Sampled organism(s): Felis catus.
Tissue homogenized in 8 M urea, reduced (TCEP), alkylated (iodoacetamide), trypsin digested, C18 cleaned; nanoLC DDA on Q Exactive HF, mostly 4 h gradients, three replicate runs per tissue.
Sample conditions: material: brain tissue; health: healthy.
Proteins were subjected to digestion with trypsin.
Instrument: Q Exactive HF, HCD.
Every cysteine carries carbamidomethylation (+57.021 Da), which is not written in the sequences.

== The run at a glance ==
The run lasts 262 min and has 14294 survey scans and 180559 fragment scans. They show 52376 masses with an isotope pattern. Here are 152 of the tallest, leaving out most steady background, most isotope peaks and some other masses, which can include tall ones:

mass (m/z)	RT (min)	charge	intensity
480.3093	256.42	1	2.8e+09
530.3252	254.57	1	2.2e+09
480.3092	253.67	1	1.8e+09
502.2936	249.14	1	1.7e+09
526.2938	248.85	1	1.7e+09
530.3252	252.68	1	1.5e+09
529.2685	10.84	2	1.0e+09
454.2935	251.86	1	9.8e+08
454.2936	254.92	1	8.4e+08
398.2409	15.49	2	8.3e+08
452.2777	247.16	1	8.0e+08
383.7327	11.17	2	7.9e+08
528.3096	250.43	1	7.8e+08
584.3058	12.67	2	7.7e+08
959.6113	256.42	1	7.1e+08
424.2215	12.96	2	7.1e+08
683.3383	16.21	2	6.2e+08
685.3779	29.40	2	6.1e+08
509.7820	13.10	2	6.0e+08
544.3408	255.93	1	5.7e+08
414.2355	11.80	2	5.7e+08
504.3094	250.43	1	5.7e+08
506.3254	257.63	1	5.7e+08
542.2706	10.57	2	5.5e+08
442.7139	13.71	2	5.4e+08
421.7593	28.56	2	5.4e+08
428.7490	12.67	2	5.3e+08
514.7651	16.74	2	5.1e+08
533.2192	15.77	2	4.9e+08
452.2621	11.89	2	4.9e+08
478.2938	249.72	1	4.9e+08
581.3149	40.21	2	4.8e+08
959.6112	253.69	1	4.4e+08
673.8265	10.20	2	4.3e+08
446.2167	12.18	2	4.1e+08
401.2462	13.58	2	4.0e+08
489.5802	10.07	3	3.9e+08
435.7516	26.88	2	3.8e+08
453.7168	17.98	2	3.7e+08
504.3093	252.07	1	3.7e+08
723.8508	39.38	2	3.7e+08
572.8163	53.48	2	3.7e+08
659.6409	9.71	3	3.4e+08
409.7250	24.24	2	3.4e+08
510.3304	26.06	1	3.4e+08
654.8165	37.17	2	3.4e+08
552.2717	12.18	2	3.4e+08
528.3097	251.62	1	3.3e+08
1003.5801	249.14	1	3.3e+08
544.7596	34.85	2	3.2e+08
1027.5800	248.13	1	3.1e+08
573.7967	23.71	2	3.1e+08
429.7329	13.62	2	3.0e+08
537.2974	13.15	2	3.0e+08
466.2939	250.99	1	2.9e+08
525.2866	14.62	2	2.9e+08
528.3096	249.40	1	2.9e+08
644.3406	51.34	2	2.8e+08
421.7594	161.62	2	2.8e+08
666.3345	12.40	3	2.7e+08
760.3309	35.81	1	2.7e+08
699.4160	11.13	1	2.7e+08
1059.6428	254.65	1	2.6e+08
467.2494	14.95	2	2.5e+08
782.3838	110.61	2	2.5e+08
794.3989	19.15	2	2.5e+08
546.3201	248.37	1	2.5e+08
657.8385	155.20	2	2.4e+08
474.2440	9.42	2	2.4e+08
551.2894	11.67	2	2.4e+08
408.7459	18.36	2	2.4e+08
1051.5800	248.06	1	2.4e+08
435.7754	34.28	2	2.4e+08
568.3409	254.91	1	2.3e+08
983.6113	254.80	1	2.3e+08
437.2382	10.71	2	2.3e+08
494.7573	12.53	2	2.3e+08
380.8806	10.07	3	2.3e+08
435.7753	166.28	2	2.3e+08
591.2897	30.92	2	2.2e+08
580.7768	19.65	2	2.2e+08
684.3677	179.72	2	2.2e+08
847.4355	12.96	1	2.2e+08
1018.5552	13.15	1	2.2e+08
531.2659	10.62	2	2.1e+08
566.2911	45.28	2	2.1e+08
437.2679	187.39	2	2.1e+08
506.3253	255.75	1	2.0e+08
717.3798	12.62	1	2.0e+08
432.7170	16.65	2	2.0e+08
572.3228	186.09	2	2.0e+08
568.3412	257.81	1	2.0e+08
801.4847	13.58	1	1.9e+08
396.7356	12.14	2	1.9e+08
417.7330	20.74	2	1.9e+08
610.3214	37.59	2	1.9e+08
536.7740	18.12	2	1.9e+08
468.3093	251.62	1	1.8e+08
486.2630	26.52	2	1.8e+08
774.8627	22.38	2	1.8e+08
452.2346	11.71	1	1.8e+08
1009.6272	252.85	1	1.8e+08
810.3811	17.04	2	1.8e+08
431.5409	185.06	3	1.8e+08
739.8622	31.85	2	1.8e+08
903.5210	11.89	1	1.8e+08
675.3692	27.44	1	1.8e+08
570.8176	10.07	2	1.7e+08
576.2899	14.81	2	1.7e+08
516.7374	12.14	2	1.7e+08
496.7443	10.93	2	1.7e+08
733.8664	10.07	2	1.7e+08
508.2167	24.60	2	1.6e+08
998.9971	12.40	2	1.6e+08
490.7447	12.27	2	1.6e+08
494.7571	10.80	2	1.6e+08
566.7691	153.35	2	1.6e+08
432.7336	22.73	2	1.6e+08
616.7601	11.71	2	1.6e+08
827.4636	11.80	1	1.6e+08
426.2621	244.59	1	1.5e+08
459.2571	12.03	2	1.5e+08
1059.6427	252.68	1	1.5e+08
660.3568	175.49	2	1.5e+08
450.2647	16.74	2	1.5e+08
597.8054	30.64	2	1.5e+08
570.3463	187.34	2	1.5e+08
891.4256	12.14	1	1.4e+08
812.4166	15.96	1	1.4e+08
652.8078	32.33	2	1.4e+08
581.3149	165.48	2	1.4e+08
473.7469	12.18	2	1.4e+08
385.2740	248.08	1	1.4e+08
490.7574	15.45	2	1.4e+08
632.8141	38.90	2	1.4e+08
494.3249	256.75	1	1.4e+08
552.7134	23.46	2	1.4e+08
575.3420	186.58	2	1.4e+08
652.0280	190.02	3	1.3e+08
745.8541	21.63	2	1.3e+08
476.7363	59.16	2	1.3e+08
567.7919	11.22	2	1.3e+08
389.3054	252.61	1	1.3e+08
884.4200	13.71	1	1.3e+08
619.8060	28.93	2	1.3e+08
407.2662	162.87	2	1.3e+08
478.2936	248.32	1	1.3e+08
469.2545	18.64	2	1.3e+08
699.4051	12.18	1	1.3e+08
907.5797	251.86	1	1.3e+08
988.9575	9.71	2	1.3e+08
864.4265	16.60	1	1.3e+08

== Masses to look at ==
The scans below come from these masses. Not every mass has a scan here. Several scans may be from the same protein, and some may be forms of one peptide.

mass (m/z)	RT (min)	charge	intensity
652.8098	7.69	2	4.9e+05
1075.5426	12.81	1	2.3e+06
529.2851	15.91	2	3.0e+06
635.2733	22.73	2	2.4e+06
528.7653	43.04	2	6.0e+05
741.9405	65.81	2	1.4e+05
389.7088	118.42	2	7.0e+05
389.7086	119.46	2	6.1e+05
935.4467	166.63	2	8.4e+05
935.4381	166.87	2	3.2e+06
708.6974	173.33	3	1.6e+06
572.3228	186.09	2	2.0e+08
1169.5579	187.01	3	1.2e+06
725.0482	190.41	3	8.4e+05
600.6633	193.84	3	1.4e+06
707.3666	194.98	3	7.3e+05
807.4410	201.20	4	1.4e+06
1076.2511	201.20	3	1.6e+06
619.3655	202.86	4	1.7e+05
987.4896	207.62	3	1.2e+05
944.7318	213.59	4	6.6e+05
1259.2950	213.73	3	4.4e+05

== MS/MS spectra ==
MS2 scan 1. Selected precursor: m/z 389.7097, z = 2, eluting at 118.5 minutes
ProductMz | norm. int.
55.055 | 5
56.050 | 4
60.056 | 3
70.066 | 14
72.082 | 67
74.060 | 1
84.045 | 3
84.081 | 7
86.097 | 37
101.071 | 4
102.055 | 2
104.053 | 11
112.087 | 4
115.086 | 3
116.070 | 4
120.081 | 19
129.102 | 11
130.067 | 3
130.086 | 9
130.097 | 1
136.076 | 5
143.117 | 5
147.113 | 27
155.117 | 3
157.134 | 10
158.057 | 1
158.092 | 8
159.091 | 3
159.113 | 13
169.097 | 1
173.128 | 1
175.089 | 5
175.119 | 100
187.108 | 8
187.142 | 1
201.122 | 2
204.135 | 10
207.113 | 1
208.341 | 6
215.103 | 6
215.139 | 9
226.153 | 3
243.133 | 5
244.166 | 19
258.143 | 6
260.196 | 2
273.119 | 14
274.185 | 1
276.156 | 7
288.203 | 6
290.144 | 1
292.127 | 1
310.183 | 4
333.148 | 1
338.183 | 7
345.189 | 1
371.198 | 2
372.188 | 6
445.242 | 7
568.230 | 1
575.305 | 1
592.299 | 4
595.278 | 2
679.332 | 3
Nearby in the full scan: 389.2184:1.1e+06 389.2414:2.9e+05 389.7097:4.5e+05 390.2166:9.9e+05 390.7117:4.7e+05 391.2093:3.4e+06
Rank 1: VSFGGSPK (high, 99%)
Protein: Reticulon (RTN4, A0ABI7VS56)
Labelled peaks:
72.08	immonium V
147.11	y1+
244.17	y2+
120.08	immonium F
70.07	immonium P
159.11	a2+
129.10	y1-H2O+
130.09	y1-NH3+
187.11	b2+
84.08	immonium K-NH3
445.24	y5+
226.15	y2-H2O+
371.20	y4-NH3+
169.10	b2-H2O+
292.13	SFG internal

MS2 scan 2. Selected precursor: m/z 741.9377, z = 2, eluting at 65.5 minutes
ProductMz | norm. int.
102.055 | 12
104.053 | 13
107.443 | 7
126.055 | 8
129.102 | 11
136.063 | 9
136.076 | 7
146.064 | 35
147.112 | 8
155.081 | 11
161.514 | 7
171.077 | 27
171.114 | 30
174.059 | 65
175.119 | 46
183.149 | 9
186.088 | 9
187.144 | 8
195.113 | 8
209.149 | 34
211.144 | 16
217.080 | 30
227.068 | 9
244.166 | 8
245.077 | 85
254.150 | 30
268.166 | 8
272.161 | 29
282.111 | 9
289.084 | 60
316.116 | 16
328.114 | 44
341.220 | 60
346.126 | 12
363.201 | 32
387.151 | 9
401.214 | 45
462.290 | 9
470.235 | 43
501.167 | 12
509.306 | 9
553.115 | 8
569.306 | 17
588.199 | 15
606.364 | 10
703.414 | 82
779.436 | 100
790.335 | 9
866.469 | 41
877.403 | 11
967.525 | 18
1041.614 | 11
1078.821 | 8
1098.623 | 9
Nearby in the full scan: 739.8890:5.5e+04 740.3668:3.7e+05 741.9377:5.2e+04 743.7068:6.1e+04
Rank 1: VATLGPLQPPPAPPK (high, 99%)
Protein: SAM domain-containing protein (PPFIA4, A0ABI7XIJ2)
Labelled peaks:
703.41	y7+
341.22	y3+
363.20	PPPA internal
254.15	b3-H2O+
171.11	b2+
272.16	b3+
1041.61	y10+
129.10	y1-H2O+
606.36	y6+
1098.62	y11+
509.31	y5+
268.17	LGP internal
244.17	y2+
147.11	y1+

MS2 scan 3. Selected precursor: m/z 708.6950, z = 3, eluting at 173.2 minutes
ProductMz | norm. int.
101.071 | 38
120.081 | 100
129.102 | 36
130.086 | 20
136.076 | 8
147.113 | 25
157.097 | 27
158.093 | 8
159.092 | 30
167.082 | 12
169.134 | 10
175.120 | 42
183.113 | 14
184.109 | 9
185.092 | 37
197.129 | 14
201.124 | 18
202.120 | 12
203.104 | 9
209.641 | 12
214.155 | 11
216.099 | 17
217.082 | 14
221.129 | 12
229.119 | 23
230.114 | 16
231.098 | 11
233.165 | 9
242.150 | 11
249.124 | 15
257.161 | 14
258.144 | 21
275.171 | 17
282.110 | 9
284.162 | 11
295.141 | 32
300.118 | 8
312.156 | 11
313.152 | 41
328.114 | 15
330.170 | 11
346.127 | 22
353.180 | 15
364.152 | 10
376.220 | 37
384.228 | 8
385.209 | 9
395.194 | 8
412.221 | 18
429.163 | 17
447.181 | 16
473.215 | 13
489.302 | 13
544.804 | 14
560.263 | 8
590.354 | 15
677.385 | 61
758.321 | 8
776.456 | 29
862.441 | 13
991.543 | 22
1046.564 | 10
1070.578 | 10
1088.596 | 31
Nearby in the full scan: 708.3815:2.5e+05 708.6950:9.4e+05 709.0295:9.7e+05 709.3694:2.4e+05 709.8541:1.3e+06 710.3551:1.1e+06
Rank 1: LDTTEDTFLPSQVSTLTQK (high, 99%)
Protein: Reticulon (RTN4, A0ABI7VS56)
Labelled peaks:
120.08	immonium F
677.39	y6+
313.15	PSQ internal
101.07	immonium Q
376.22	y3+
185.09	PS internal
129.10	y1-H2O+
295.14	PSQ-H2O internal
1088.60	y10+
776.46	y7+
157.10	PS-CO internal
147.11	y1+
229.12	b2+
346.13	TED internal
991.54	y9+
258.14	y2-NH3+
130.09	y1-NH3+
412.22	PSQV internal
201.12	a2+
216.10	SQ internal
275.17	y2+
230.11	TQ internal
249.12	TF internal
590.35	y5+
328.11	TED-H2O internal
257.16	y2-H2O+
217.08	DT internal
544.80	y10++
489.30	y4+
167.08	PS-H2O internal
202.12	TQ-CO internal
221.13	TF-CO internal
312.16	b3-H2O+
330.17	b3+
231.10	TE internal
1070.58	y10-H2O+
364.15	DTF internal
203.10	TT internal
758.32	b7-H2O+
560.26	b5+

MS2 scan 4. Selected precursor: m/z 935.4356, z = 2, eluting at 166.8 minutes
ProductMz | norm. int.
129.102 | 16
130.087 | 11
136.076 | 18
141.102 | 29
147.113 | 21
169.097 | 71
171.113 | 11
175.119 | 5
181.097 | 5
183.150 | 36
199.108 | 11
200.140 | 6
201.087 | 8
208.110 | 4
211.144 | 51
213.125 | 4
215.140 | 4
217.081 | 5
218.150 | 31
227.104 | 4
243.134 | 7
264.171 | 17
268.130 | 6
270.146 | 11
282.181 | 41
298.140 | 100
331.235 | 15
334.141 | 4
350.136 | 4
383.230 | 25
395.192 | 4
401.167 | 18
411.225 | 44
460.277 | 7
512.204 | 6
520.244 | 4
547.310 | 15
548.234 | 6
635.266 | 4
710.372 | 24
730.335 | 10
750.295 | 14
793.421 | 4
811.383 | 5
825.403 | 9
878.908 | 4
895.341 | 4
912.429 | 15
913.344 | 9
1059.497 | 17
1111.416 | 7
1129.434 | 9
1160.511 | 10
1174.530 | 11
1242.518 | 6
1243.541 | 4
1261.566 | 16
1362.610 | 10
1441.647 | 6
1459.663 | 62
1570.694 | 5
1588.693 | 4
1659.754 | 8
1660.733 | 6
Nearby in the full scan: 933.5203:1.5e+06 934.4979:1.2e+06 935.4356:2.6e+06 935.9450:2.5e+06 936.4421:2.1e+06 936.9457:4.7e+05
Rank 1: LPAEPTSDFSDYSEIAK (high, 99%)
Protein: Reticulon (RTN4, A0ABI7VS56)
Labelled peaks:
298.14	PAE internal
169.10	PA internal
1459.66	y13+
211.14	b2+
411.23	b4+
282.18	b3+
183.15	a2+
218.15	y2+
141.10	PA-CO internal
383.23	a4+
710.37	y6+
147.11	y1+
401.17	PTSD internal
136.08	immonium Y
1059.50	y9+
264.17	b3-H2O+
129.10	y1-H2O+
1261.57	y11+
912.43	y8+
331.24	y3+
547.31	y5+
199.11	PT internal
171.11	PT-CO internal
130.09	y1-NH3+
1174.53	y10+
1160.51	b11+
1362.61	y12+
730.34	y13++
825.40	y7+
1659.75	y15+
201.09	AE internal
243.13	EI internal
460.28	y4+
1441.65	y13-H2O+
200.14	y2-H2O+
548.23	PTSDF internal
217.08	SE internal
181.10	PT-H2O internal
1570.69	y14-H2O+
811.38	b8+
395.19	PAEP internal
1588.69	y14+
215.14	EI-CO internal
1243.54	y11-H2O+
350.14	SDF internal
227.10	EP internal
635.27	PTSDFS internal
878.91	y16++

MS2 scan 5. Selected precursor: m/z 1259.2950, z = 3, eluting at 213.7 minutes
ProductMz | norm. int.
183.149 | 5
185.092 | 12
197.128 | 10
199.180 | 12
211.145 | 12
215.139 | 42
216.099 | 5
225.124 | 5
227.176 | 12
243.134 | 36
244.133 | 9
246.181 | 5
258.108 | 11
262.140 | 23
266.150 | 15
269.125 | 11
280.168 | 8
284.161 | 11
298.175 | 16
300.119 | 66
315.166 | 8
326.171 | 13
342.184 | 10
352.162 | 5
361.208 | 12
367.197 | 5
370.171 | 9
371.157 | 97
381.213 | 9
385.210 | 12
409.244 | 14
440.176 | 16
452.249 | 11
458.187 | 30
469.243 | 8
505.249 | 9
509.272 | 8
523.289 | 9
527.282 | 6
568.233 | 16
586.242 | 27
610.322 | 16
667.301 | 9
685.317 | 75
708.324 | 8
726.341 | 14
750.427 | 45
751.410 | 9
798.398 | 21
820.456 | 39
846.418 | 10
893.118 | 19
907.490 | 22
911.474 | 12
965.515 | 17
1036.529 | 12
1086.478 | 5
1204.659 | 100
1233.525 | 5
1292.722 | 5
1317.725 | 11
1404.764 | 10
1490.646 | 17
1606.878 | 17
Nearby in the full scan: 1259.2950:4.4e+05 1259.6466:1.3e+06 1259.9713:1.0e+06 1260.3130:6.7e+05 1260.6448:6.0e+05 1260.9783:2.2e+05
Rank 1: EQPGNTVSTGQEDFPSVLLETAASLPSLSPLSAASFK (fairly high, 90%)
Protein: Reticulon (RTN4, A0ABI7VS56)
Labelled peaks:
1204.66	y12+
820.46	y8+
907.49	y9+
1490.65	b14+
610.32	y6+
298.18	SLP internal
266.15	PSV-H2O internal
726.34	b7+
385.21	SLPS internal
258.11	b2+
284.16	PSV internal
269.13	PGN internal
1317.73	y13+
452.25	y4+
1404.76	y14+
381.21	y3+
523.29	y5+
370.17	PGNT internal
315.17	NTV internal
708.32	b7-H2O+
469.24	PGNTV internal
280.17	SLP-H2O internal
527.28	PLSAAS internal

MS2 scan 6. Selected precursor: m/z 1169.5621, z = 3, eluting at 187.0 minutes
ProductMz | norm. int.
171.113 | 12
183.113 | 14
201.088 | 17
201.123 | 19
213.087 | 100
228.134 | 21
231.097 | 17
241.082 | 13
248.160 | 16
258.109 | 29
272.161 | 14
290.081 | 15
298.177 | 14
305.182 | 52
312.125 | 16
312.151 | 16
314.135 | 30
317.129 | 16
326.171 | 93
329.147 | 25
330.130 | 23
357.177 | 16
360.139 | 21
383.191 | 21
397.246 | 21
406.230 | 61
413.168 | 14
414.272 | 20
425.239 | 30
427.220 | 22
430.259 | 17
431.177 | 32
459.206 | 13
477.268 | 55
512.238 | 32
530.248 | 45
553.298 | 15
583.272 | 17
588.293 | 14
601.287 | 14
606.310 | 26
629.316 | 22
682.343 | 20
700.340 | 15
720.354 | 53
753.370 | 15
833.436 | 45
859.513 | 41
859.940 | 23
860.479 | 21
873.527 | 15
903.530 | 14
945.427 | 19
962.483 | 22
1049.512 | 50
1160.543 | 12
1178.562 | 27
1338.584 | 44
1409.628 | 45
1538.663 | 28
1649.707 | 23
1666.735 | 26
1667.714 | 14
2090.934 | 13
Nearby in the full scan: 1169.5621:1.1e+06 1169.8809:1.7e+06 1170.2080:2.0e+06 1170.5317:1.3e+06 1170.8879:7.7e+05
Rank 1: VTEEAVANMAEGLTPDLVQEACESELNEATGTK (fairly high, 90%)
Protein: Reticulon (RTN4, A0ABI7VS56)
Labelled peaks:
213.09	PD internal
326.17	PDL internal
406.23	y4+
477.27	y5+
720.35	y7+
305.18	y3+
1049.51	y10+
530.25	b5+
833.44	y8+
1409.63	y13+
1338.58	y12+
431.18	TEEA internal
512.24	b5-H2O+
314.14	TPD internal
425.24	PDLV internal
258.11	QE internal
1538.66	y14+
1178.56	y11+
606.31	y6+
1666.74	y15+
329.15	QEA internal
1649.71	y15-NH3+
330.13	EEA internal
427.22	LTPD internal
962.48	y9+
629.32	b6+
228.13	VQ internal
360.14	TEE internal
682.34	b7-H2O+
945.43	b9+
201.12	b2+
231.10	TE internal
201.09	EA internal
317.13	ANM internal
248.16	y2+
312.15	b3-H2O+
357.18	VQE internal
553.30	PDLVQ internal
290.08	CE internal
588.29	y6-H2O+
183.11	b2-H2O+
272.16	GLT internal
2090.93	y19+
459.21	b4+
1160.54	y11-H2O+
171.11	AV internal

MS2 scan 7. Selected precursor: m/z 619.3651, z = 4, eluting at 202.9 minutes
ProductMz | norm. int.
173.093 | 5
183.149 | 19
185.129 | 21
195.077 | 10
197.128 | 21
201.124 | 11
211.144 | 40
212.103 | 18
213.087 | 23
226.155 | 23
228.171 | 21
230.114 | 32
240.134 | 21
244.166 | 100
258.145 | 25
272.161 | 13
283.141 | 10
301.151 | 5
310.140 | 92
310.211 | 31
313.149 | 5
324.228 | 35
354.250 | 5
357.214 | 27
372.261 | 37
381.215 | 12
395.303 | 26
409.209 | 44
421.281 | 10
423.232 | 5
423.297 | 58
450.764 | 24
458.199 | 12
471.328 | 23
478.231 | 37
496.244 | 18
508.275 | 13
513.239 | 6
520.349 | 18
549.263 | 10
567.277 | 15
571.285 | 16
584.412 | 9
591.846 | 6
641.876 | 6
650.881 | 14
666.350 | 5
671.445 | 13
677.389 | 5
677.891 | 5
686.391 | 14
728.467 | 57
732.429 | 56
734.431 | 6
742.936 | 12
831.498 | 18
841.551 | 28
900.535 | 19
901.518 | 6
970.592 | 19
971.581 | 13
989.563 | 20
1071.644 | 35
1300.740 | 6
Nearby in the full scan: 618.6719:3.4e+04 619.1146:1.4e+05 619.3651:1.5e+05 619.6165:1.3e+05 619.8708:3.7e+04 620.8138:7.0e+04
Rank 1: VPLLPPDVSALATQTEIGSIVKPK isolated at M+1 (high, 99%)
Protein: Reticulon (RTN4, A0ABI7VS56)
Labelled peaks:
244.17	y2+
310.14	PPD internal
423.30	b4+
728.47	y7+
732.43	b7+
409.21	PPDV internal
211.14	PL internal
372.26	y3+
324.23	PLL internal
1071.64	y10+
230.11	TQ internal
310.21	b3+
841.55	y8+
357.21	ALAT internal
395.30	a4+
258.15	VSA internal
213.09	PD internal
471.33	y4+
226.16	y2-H2O+
185.13	AL internal
228.17	VK internal
197.13	b2+
240.13	VSA-H2O internal
989.56	b10+
970.59	y9+
183.15	PL-CO internal
520.35	b5+
212.10	TQ-H2O internal
831.50	b8+
567.28	PPDVSA internal
650.88	y12++
686.39	y13++
272.16	SAL internal
671.45	y6+
742.94	y14++
201.12	SI internal
283.14	ATQ-H2O internal
421.28	y8++
584.41	y5+
1300.74	y12+
734.43	y14-NH3++
641.88	y12-H2O++
354.25	y3-H2O+
173.09	AT internal
677.89	y13-H2O++ isotope
677.39	y13-H2O++
301.15	ATQ internal

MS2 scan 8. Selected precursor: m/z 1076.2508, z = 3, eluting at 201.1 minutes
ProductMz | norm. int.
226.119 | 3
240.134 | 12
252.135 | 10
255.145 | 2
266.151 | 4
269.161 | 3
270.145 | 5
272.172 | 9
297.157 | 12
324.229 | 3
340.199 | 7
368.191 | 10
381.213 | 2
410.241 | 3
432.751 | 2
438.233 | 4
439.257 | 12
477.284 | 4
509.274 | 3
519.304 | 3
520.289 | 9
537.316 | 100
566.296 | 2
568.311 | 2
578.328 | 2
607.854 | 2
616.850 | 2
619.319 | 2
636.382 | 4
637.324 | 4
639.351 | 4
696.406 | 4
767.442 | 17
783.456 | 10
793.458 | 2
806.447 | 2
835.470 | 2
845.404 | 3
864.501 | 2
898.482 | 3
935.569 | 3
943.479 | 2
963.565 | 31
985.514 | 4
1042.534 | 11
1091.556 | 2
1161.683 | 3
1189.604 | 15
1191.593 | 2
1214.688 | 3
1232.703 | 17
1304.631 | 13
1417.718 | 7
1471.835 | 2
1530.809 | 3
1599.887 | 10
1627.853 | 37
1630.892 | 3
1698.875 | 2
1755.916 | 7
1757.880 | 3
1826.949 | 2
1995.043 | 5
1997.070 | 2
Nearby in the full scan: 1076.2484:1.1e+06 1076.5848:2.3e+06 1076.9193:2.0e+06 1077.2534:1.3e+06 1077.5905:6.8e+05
Rank 1: KPAAGLSAAPVPTAPAAGAPLLDFGSDFVPPAPR (high, 99%)
Protein: Reticulon (RTN4, A0ABI7VS56)
Labelled peaks:
537.32	y5+
1627.85	y15+
963.57	b11+
767.44	b9+
1232.70	b14+
1189.60	y11+
1304.63	y12+
297.16	PAAG internal
439.26	PLLD internal
240.13	PAA internal
1042.53	y10+
368.19	PAAGA internal
783.46	y7+
252.14	PTA-H2O internal
1599.89	b19+
272.17	y2+
520.29	y5-NH3+
1755.92	y17+
1417.72	y13+
270.15	PTA internal
1995.04	y20+
696.41	b8+
636.38	y6+
266.15	PPA internal
985.51	y9+
438.23	PTAPA internal
226.12	GAP internal
1214.69	b14-H2O+
898.48	y8+
410.24	PAAGL internal
935.57	a11+
269.16	y5++
324.23	PLL internal
509.27	PTAPAA internal
1530.81	y14+
255.15	y2-NH3+
864.50	b10+
1698.88	y16+
616.85	b14++
432.75	b10++
1471.84	b17+
607.85	b14-H2O++
1826.95	y18+

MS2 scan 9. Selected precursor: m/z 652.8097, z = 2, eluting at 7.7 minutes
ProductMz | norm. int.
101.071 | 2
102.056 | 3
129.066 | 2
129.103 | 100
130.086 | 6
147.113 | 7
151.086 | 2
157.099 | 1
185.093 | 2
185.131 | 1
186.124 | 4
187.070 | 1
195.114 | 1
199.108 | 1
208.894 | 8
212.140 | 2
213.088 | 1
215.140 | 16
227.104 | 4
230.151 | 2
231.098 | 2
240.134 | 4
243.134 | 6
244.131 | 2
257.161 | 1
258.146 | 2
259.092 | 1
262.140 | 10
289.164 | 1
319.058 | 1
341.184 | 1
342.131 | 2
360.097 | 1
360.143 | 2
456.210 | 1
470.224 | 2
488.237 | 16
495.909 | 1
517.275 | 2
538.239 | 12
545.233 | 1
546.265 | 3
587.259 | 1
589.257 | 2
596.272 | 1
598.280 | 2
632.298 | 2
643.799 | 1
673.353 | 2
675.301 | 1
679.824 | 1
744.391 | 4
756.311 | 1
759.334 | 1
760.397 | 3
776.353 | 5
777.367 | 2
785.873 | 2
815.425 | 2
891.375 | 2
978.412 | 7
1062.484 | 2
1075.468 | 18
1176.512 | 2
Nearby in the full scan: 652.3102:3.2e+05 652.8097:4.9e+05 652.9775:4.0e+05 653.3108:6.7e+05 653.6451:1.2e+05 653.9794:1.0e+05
Rank 1: KTPSDTEQENR (high, 99%)
Protein: Reticulon (RTN4, A0ABI7VS56)
Labelled peaks:
1075.47	y9+
538.24	y9++
978.41	y8+
776.35	y6+
102.06	immonium E
546.27	y4+
212.14	b2-H2O+
230.15	b2+
891.38	y7+
101.07	immonium Q
1176.51	y10+
643.80	precursor-H2O++
675.30	y5+
289.16	y2+
759.33	y6-NH3+

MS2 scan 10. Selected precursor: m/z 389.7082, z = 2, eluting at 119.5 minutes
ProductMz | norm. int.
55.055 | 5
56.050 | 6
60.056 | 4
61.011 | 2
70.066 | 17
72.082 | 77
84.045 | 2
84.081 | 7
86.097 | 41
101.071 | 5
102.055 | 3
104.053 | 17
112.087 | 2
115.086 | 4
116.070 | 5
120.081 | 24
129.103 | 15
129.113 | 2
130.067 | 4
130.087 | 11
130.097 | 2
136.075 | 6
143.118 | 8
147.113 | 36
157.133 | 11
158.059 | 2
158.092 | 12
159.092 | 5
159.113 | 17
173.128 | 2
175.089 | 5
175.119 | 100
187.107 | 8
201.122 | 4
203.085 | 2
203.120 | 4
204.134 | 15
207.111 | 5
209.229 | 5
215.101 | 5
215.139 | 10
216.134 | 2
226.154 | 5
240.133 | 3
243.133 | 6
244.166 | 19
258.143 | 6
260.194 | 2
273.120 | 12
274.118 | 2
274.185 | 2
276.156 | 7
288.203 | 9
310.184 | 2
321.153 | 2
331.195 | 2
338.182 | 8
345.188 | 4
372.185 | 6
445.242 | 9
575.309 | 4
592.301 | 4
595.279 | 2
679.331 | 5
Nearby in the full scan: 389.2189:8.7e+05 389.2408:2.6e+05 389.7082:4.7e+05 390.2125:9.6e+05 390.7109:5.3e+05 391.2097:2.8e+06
The same precursor as scan 1. Shared peaks include that scan's b2+, y1+, y2+ and y5+.
Rank 1: VSFGGSPK (high, 99%)
Protein: Reticulon (RTN4, A0ABI7VS56)
Labelled peaks:
72.08	immonium V
147.11	y1+
120.08	immonium F
244.17	y2+
159.11	a2+
70.07	immonium P
129.10	y1-H2O+
130.09	y1-NH3+
445.24	y5+
187.11	b2+
84.08	immonium K-NH3
226.15	y2-H2O+
679.33	y7+
592.30	y6+
331.20	y3+

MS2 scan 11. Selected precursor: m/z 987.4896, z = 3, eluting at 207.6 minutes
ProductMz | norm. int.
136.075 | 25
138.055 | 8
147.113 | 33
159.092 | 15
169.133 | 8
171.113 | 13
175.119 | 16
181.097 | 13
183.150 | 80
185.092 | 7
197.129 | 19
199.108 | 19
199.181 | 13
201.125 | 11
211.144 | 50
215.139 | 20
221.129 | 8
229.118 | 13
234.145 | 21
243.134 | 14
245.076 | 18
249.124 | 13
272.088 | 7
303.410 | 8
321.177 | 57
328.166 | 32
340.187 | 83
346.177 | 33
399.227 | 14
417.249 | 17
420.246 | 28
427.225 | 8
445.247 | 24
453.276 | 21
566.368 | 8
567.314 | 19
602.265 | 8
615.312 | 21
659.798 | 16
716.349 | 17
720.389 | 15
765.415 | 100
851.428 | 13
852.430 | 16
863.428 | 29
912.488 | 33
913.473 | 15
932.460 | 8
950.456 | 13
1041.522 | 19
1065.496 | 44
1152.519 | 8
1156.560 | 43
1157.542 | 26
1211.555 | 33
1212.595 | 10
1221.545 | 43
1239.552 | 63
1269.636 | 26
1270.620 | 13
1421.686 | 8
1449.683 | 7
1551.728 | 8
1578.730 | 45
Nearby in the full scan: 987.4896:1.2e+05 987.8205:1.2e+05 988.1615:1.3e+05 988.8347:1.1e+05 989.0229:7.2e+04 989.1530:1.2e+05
Rank 1: IRESETFSDSSPIEIIDEFPTFVSSK (high, 99%)
Protein: Reticulon (RTN4, A0ABI7VS56)
Labelled peaks:
765.42	y7+
340.19	PIE internal
183.15	PI-CO internal
1239.55	b11+
321.18	y3+
211.14	PI internal
1578.73	b14+
1065.50	b9+
1156.56	y10+
1221.55	b11-H2O+
147.11	y1+
1211.56	a11+
912.49	y8+
346.18	FPT internal
328.17	FPT-H2O internal
863.43	b7+
420.25	y4+
1269.64	y11+
445.25	PTFV internal
234.15	y2+
615.31	b5+
215.14	IE-CO internal
199.11	PT internal
1041.52	y9+
567.31	y5+
245.08	DE internal
659.80	b12-H2O++
243.13	IE internal
229.12	ID internal
950.46	b8+
171.11	PT-CO internal
181.10	PT-H2O internal
249.12	TF internal
201.13	ID-CO internal
1152.52	b10+
1421.69	a13+
221.13	TF-CO internal
185.09	SP internal
1449.68	b13+

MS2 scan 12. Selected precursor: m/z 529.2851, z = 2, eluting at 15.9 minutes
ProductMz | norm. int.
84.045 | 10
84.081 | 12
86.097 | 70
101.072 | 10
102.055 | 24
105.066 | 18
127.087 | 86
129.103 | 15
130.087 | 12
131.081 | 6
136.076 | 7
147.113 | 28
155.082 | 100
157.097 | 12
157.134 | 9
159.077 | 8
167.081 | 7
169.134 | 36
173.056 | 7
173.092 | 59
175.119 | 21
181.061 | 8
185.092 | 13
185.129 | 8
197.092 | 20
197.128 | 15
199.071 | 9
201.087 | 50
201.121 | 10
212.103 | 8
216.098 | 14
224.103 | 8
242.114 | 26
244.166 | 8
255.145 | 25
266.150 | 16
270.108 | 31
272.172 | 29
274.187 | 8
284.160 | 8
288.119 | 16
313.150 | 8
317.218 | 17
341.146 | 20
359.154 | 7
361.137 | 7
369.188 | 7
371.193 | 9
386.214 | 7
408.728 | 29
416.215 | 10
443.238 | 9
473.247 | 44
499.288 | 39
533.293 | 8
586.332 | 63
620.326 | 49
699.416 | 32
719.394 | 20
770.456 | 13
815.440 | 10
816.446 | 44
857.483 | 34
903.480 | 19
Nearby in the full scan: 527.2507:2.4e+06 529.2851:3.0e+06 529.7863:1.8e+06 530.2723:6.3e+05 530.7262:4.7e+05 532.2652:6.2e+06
Rank 1: AESAIISNPR (high, 99%)
Protein: Reticulon (RTN4, A0ABI7VS56)
Labelled peaks:
86.10	immonium L/I
586.33	y5+
173.09	a2+
201.09	b2+
473.25	y4+
857.48	y8+
699.42	y6+
270.11	b3-H2O+
272.17	y2+
255.15	y2-NH3+
102.06	immonium E
175.12	y1+
341.15	b4-H2O+
288.12	b3+
770.46	y7+
84.05	immonium E-H2O
359.15	b4+
369.19	y3-NH3+
386.21	y3+

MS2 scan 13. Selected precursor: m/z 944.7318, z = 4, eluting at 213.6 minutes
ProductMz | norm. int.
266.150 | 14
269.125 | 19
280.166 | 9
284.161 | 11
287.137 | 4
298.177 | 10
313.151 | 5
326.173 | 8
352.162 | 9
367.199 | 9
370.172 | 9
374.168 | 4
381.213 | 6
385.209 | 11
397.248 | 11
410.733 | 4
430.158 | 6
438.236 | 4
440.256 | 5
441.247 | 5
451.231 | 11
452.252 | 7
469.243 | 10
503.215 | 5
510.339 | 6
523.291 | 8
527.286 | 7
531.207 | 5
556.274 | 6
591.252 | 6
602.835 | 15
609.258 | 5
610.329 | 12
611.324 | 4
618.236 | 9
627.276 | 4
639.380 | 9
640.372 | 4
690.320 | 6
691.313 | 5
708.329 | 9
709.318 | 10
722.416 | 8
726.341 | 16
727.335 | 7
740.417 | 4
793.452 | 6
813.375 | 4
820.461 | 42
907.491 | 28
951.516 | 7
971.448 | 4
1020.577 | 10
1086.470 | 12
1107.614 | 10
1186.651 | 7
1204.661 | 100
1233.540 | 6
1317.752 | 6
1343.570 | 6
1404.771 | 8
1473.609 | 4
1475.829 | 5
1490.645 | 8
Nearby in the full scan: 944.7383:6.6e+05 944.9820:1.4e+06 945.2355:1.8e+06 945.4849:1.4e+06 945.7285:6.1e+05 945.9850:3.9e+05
The same neutral mass as scan 5, at another charge and at about the same time. Shared peaks include that scan's y4+, y5+, y6+, y8+, y9+, y12+, y13+ and y14+.
Rank 1: EQPGNTVSTGQEDFPSVLLETAASLPSLSPLSAASFK (high, 99%)
Protein: Reticulon (RTN4, A0ABI7VS56)
Labelled peaks:
1204.66	y12+
820.46	y8+
907.49	y9+
269.13	PGN internal
726.34	b7+
602.84	y12++
266.15	PSV-H2O internal
610.33	y6+
385.21	SLPS internal
397.25	PSVL internal
284.16	PSV internal
469.24	PGNTV internal
1020.58	y10+
709.32	b7-NH3+
298.18	SLP internal
1107.61	y11+
708.33	b7-H2O+
280.17	SLP-H2O internal
370.17	PGNT internal
1490.65	b14+
1404.77	y14+
523.29	y5+
452.25	y4+
1186.65	y12-H2O+
527.29	PLSAAS internal
381.21	y3+
556.27	PGNTVS internal
1317.75	y13+
1343.57	b13+
430.16	GQED internal
609.26	b6-H2O+
1475.83	y15+
287.14	TGQ internal
1473.61	b14-NH3+
410.73	y8++
813.38	b8+
971.45	b10+
627.28	b6+
374.17	STGQ internal

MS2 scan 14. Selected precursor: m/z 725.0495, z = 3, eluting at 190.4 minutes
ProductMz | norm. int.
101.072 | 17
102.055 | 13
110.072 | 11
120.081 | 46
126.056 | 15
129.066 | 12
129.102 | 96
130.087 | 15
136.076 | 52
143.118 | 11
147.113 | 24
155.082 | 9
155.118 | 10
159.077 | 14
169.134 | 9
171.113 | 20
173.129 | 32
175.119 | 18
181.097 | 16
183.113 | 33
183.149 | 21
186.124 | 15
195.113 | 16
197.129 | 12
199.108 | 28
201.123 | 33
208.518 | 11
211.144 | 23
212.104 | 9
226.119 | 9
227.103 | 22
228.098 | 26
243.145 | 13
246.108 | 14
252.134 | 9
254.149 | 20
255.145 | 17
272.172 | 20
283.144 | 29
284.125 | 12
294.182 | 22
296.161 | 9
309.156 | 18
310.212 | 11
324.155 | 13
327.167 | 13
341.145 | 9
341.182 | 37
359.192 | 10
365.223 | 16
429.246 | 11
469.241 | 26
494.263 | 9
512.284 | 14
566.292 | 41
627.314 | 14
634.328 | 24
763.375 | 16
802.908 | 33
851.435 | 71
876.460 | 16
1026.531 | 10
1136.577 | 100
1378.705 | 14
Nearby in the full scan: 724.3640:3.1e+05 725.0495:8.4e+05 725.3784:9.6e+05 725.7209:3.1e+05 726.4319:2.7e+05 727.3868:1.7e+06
Rank 1: LSASLPPEGGKPYLESFQPR (high, 99%)
Protein: Reticulon (RTN4, A0ABI7VS56)
Labelled peaks:
1136.58	y9+
851.44	y15++
136.08	immonium Y
120.08	immonium F
566.29	PPEGGK internal
341.18	b4-H2O+
201.12	b2+
802.91	y14++
183.11	b2-H2O+
173.13	a2+
199.11	PE-CO internal
228.10	SAS-H2O internal
469.24	PEGGK internal
634.33	y5+
211.14	LP internal
227.10	PE internal
183.15	LP-CO internal
272.17	y2+
254.15	b3-H2O+
175.12	y1+
309.16	y5-NH3++
101.07	immonium Q
255.15	y2-NH3+
876.46	y7+
763.38	y6+
195.11	PP internal
186.12	GK internal
1378.71	y12+
246.11	SAS internal
159.08	SA internal
243.15	GGK internal
102.06	immonium E
324.16	PPE internal
284.13	PEG internal
359.19	b4+
341.15	PEGG internal
226.12	QP internal

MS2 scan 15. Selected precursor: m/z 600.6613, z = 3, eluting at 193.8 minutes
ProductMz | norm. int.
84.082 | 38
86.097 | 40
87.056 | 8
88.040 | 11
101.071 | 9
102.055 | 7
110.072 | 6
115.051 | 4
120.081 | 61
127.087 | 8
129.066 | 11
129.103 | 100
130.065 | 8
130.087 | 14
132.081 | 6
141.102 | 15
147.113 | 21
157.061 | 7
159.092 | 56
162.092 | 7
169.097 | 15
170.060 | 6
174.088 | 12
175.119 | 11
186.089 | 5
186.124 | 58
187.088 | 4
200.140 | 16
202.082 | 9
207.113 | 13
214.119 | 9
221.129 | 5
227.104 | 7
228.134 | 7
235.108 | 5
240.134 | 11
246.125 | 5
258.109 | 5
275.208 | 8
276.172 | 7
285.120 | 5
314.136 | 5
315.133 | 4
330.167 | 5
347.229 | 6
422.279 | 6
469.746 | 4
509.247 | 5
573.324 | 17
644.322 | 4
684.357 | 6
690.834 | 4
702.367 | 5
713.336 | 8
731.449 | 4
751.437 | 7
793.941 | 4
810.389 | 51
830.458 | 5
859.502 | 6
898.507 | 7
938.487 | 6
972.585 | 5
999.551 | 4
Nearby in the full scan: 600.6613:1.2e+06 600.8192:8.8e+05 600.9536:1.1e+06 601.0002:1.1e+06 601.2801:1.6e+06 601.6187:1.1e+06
Rank 1: NVSGIKEEIKEPESIK (fairly high, 90%)
Protein: Reticulon (RTN4, A0ABI7VS56)
Labelled peaks:
129.10	y1-H2O+
186.12	a2+
86.10	immonium L/I
84.08	immonium K-NH3
147.11	y1+
573.32	y5+
130.09	y1-NH3+
214.12	b2+
87.06	a1+
102.06	immonium E
347.23	y3+
684.36	y6-H2O+
830.46	y7+
314.14	PES internal
330.17	ESI internal
702.37	y6+
793.94	y14++
Further peaks fit a co-eluting peptide: NSTFSEIFKK, 2+, precursor 600.82. Ions: b2+ 202.08, y2+ 275.21, y3+ 422.28, y6+ 751.44, y7+ 898.51, y8+ 999.55

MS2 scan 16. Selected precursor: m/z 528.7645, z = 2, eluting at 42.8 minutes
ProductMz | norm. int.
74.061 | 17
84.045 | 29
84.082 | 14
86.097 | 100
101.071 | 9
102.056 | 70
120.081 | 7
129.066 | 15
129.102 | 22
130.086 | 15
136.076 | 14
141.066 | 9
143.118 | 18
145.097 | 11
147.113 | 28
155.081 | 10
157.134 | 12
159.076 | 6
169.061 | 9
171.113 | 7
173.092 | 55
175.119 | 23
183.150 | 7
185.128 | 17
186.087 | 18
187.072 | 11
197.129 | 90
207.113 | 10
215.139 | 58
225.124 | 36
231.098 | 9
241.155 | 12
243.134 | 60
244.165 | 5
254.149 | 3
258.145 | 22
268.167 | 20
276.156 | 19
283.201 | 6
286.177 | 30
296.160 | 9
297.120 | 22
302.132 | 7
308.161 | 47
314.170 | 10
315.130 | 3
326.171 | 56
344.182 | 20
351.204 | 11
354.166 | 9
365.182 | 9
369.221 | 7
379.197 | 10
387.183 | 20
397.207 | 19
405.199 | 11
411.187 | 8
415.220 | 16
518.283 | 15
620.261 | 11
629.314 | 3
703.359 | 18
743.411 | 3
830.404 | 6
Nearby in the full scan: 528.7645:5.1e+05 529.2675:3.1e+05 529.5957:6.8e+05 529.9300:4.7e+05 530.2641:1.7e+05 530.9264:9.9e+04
Rank 1: [-17.0265]-QLEGQLEEK (high, 99%)
Protein: SAM domain-containing protein (PPFIA4, A0ABI7XIJ2)
Labelled peaks:
86.10	immonium L/I
197.13	a2+
102.06	immonium E
326.17	a3+
225.12	b2+
84.05	a1+
147.11	y1+
129.10	y1-H2O+
258.15	y2-H2O+
297.12	EGQ-H2O internal
387.18	y3-H2O+
276.16	y2+
703.36	y6+
518.28	y4+
130.09	y1-NH3+
84.08	immonium K-NH3
405.20	y3+
207.11	b2-H2O+
101.07	immonium Q
354.17	b3+
411.19	b4+
315.13	EGQ internal
629.31	y5-NH3+

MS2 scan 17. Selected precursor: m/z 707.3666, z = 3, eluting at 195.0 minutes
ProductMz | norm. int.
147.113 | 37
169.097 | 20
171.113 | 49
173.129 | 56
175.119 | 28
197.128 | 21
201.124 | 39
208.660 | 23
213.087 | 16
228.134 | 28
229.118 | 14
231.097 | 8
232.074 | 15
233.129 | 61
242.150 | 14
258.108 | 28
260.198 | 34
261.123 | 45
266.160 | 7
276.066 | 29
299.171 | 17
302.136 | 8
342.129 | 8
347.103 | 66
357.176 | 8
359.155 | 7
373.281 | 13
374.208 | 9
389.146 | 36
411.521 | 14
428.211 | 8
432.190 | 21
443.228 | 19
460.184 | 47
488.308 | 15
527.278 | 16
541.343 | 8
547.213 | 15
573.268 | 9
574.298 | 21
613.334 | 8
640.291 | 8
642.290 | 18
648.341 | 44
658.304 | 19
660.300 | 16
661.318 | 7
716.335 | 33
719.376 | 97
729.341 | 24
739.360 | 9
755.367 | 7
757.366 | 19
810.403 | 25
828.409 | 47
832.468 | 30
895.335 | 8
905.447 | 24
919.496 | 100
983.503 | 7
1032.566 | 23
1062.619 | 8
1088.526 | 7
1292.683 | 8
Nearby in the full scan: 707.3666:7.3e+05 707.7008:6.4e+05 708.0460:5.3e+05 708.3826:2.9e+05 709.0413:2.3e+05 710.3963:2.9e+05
Rank 1: VAVQETEAPYISIACDLIK (high, 99%)
Protein: Reticulon (RTN4, A0ABI7VS56)
Labelled peaks:
919.50	y8+
719.38	y6+
347.10	ACD internal
171.11	b2+
460.18	IACD internal
828.41	b8+
648.34	y5+
147.11	y1+
389.15	CDL internal
260.20	y2+
832.47	y7+
810.40	b8-H2O+
1032.57	y9+
432.19	SIAC internal
757.37	b7+
299.17	AVQ internal
527.28	b5+
488.31	y4+
373.28	y3+
739.36	b7-H2O+
374.21	PYI internal
1292.68	y11+
357.18	VQE internal
302.14	TEA internal
1088.53	b10+
359.16	QET internal

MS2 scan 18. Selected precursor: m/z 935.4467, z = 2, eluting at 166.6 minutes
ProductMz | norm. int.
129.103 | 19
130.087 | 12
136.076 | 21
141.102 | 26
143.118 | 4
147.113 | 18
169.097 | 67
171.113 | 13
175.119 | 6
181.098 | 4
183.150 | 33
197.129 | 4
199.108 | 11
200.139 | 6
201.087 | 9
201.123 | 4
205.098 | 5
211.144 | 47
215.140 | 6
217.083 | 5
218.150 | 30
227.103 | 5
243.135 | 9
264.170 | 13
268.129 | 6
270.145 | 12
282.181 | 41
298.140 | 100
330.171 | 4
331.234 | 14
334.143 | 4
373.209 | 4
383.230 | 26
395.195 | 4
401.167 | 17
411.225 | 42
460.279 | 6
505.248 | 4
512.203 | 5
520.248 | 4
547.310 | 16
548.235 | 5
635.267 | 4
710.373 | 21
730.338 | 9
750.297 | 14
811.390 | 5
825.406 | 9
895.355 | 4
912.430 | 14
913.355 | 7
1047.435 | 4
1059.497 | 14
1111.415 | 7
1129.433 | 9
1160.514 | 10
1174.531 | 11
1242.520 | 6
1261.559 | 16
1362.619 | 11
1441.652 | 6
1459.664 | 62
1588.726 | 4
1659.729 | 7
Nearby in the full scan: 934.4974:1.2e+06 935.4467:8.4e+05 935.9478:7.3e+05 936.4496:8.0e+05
The same precursor as scan 4 and at about the same time. Shared peaks include that scan's y9+, y10+, y11+, y12+, y13+, y13++, y14+ and y15+.
Rank 1: LPAEPTSDFSDYSEIAK (high, 99%)
Protein: Reticulon (RTN4, A0ABI7VS56)
Labelled peaks:
298.14	PAE internal
169.10	PA internal
1459.66	y13+
211.14	b2+
411.23	b4+
282.18	b3+
183.15	a2+
218.15	y2+
141.10	PA-CO internal
383.23	a4+
136.08	immonium Y
710.37	y6+
129.10	y1-H2O+
147.11	y1+
401.17	PTSD internal
1261.56	y11+
547.31	y5+
1059.50	y9+
912.43	y8+
331.23	y3+
264.17	b3-H2O+
171.11	PT-CO internal
130.09	y1-NH3+
199.11	PT internal
1174.53	y10+
1362.62	y12+
1160.51	b11+
243.14	EI internal
201.09	AE internal
730.34	y13++
825.41	y7+
1659.73	y15+
215.14	EI-CO internal
1441.65	y13-H2O+
460.28	y4+
200.14	y2-H2O+
227.10	EP internal
548.24	PTSDF internal
811.39	b8+
217.08	SE internal
201.12	y2-NH3+
635.27	PTSDFS internal
395.20	PAEP internal
181.10	PT-H2O internal
1588.73	y14+

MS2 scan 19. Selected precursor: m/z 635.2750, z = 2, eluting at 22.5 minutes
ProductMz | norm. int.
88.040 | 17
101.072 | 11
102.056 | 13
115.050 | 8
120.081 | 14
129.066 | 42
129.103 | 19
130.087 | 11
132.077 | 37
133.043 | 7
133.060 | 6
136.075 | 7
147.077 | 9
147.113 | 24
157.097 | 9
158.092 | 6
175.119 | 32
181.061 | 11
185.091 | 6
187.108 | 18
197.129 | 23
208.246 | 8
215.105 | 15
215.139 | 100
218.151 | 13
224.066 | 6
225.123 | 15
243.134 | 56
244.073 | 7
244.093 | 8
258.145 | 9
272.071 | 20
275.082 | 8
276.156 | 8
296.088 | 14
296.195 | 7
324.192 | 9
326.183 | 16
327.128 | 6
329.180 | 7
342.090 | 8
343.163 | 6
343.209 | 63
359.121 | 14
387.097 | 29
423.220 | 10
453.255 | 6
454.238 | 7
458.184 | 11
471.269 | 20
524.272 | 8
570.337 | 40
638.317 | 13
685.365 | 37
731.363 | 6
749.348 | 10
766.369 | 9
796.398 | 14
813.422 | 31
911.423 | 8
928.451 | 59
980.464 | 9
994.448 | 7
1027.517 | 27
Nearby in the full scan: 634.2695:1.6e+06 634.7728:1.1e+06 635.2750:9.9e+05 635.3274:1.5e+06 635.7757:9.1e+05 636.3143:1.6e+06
Rank 1: ECDVQNTFEK (high, 99%)
Protein: 3-ketoacyl-[acyl-carrier-protein] reductase beta subunit (CBR4, A0ABI7WR85)
Labelled peaks:
387.10	b3-H2O+
147.11	y1+
272.07	b2-H2O+
129.10	y1-H2O+
88.04	immonium D
120.08	immonium F
102.06	a1+
638.32	y5+
130.09	y1-NH3+
101.07	immonium Q
749.35	y6-NH3+
423.22	y3+
766.37	y6+
980.46	y8+
258.15	y2-H2O+
524.27	y4+
276.16	y2+
133.04	immonium C(cam)

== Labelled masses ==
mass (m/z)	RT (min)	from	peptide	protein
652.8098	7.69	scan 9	KTPSDTEQENR	RTN4
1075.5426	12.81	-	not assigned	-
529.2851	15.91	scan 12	AESAIISNPR	RTN4
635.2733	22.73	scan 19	ECDVQNTFEK	CBR4
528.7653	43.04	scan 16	[-17.0265]-QLEGQLEEK	PPFIA4
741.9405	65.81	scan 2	VATLGPLQPPPAPPK	PPFIA4
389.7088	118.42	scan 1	VSFGGSPK	RTN4
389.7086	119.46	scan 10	VSFGGSPK	RTN4
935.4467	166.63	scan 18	LPAEPTSDFSDYSEIAK	RTN4
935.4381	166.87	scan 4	LPAEPTSDFSDYSEIAK	RTN4
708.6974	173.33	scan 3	LDTTEDTFLPSQVSTLTQK	RTN4
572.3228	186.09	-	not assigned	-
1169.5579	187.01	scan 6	VTEEAVANMAEGLTPDLVQEACESELNEATGTK	RTN4
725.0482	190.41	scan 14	LSASLPPEGGKPYLESFQPR	RTN4
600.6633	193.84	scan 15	NVSGIKEEIKEPESIK	RTN4
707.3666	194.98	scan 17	VAVQETEAPYISIACDLIK	RTN4
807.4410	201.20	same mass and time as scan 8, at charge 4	KPAAGLSAAPVPTAPAAGAPLLDFGSDFVPPAPR	RTN4
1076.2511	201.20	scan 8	KPAAGLSAAPVPTAPAAGAPLLDFGSDFVPPAPR	RTN4
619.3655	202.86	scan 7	VPLLPPDVSALATQTEIGSIVKPK isolated at M+1	RTN4
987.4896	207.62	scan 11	IRESETFSDSSPIEIIDEFPTFVSSK	RTN4
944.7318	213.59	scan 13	EQPGNTVSTGQEDFPSVLLETAASLPSLSPLSAASFK	RTN4
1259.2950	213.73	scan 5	EQPGNTVSTGQEDFPSVLLETAASLPSLSPLSAASFK	RTN4

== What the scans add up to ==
- Scans 1, 3, 4, 5, 6, 7, 8, 9, 10, 11, 12, 13, 14, 15, 17 and 18: 13 peptides of Reticulon (RTN4, A0ABI7VS56). These scans cover residues 59-92, 213-249, 304-321, 537-569, 669-703, 707-723, 788-826, 854-879, 946-969 and 978-988 of its 1190 residues.
- Scans 2 and 16: 2 peptides of SAM domain-containing protein (PPFIA4, A0ABI7XIJ2). These scans cover residues 394-402 and 1170-1184 of its 1208 residues.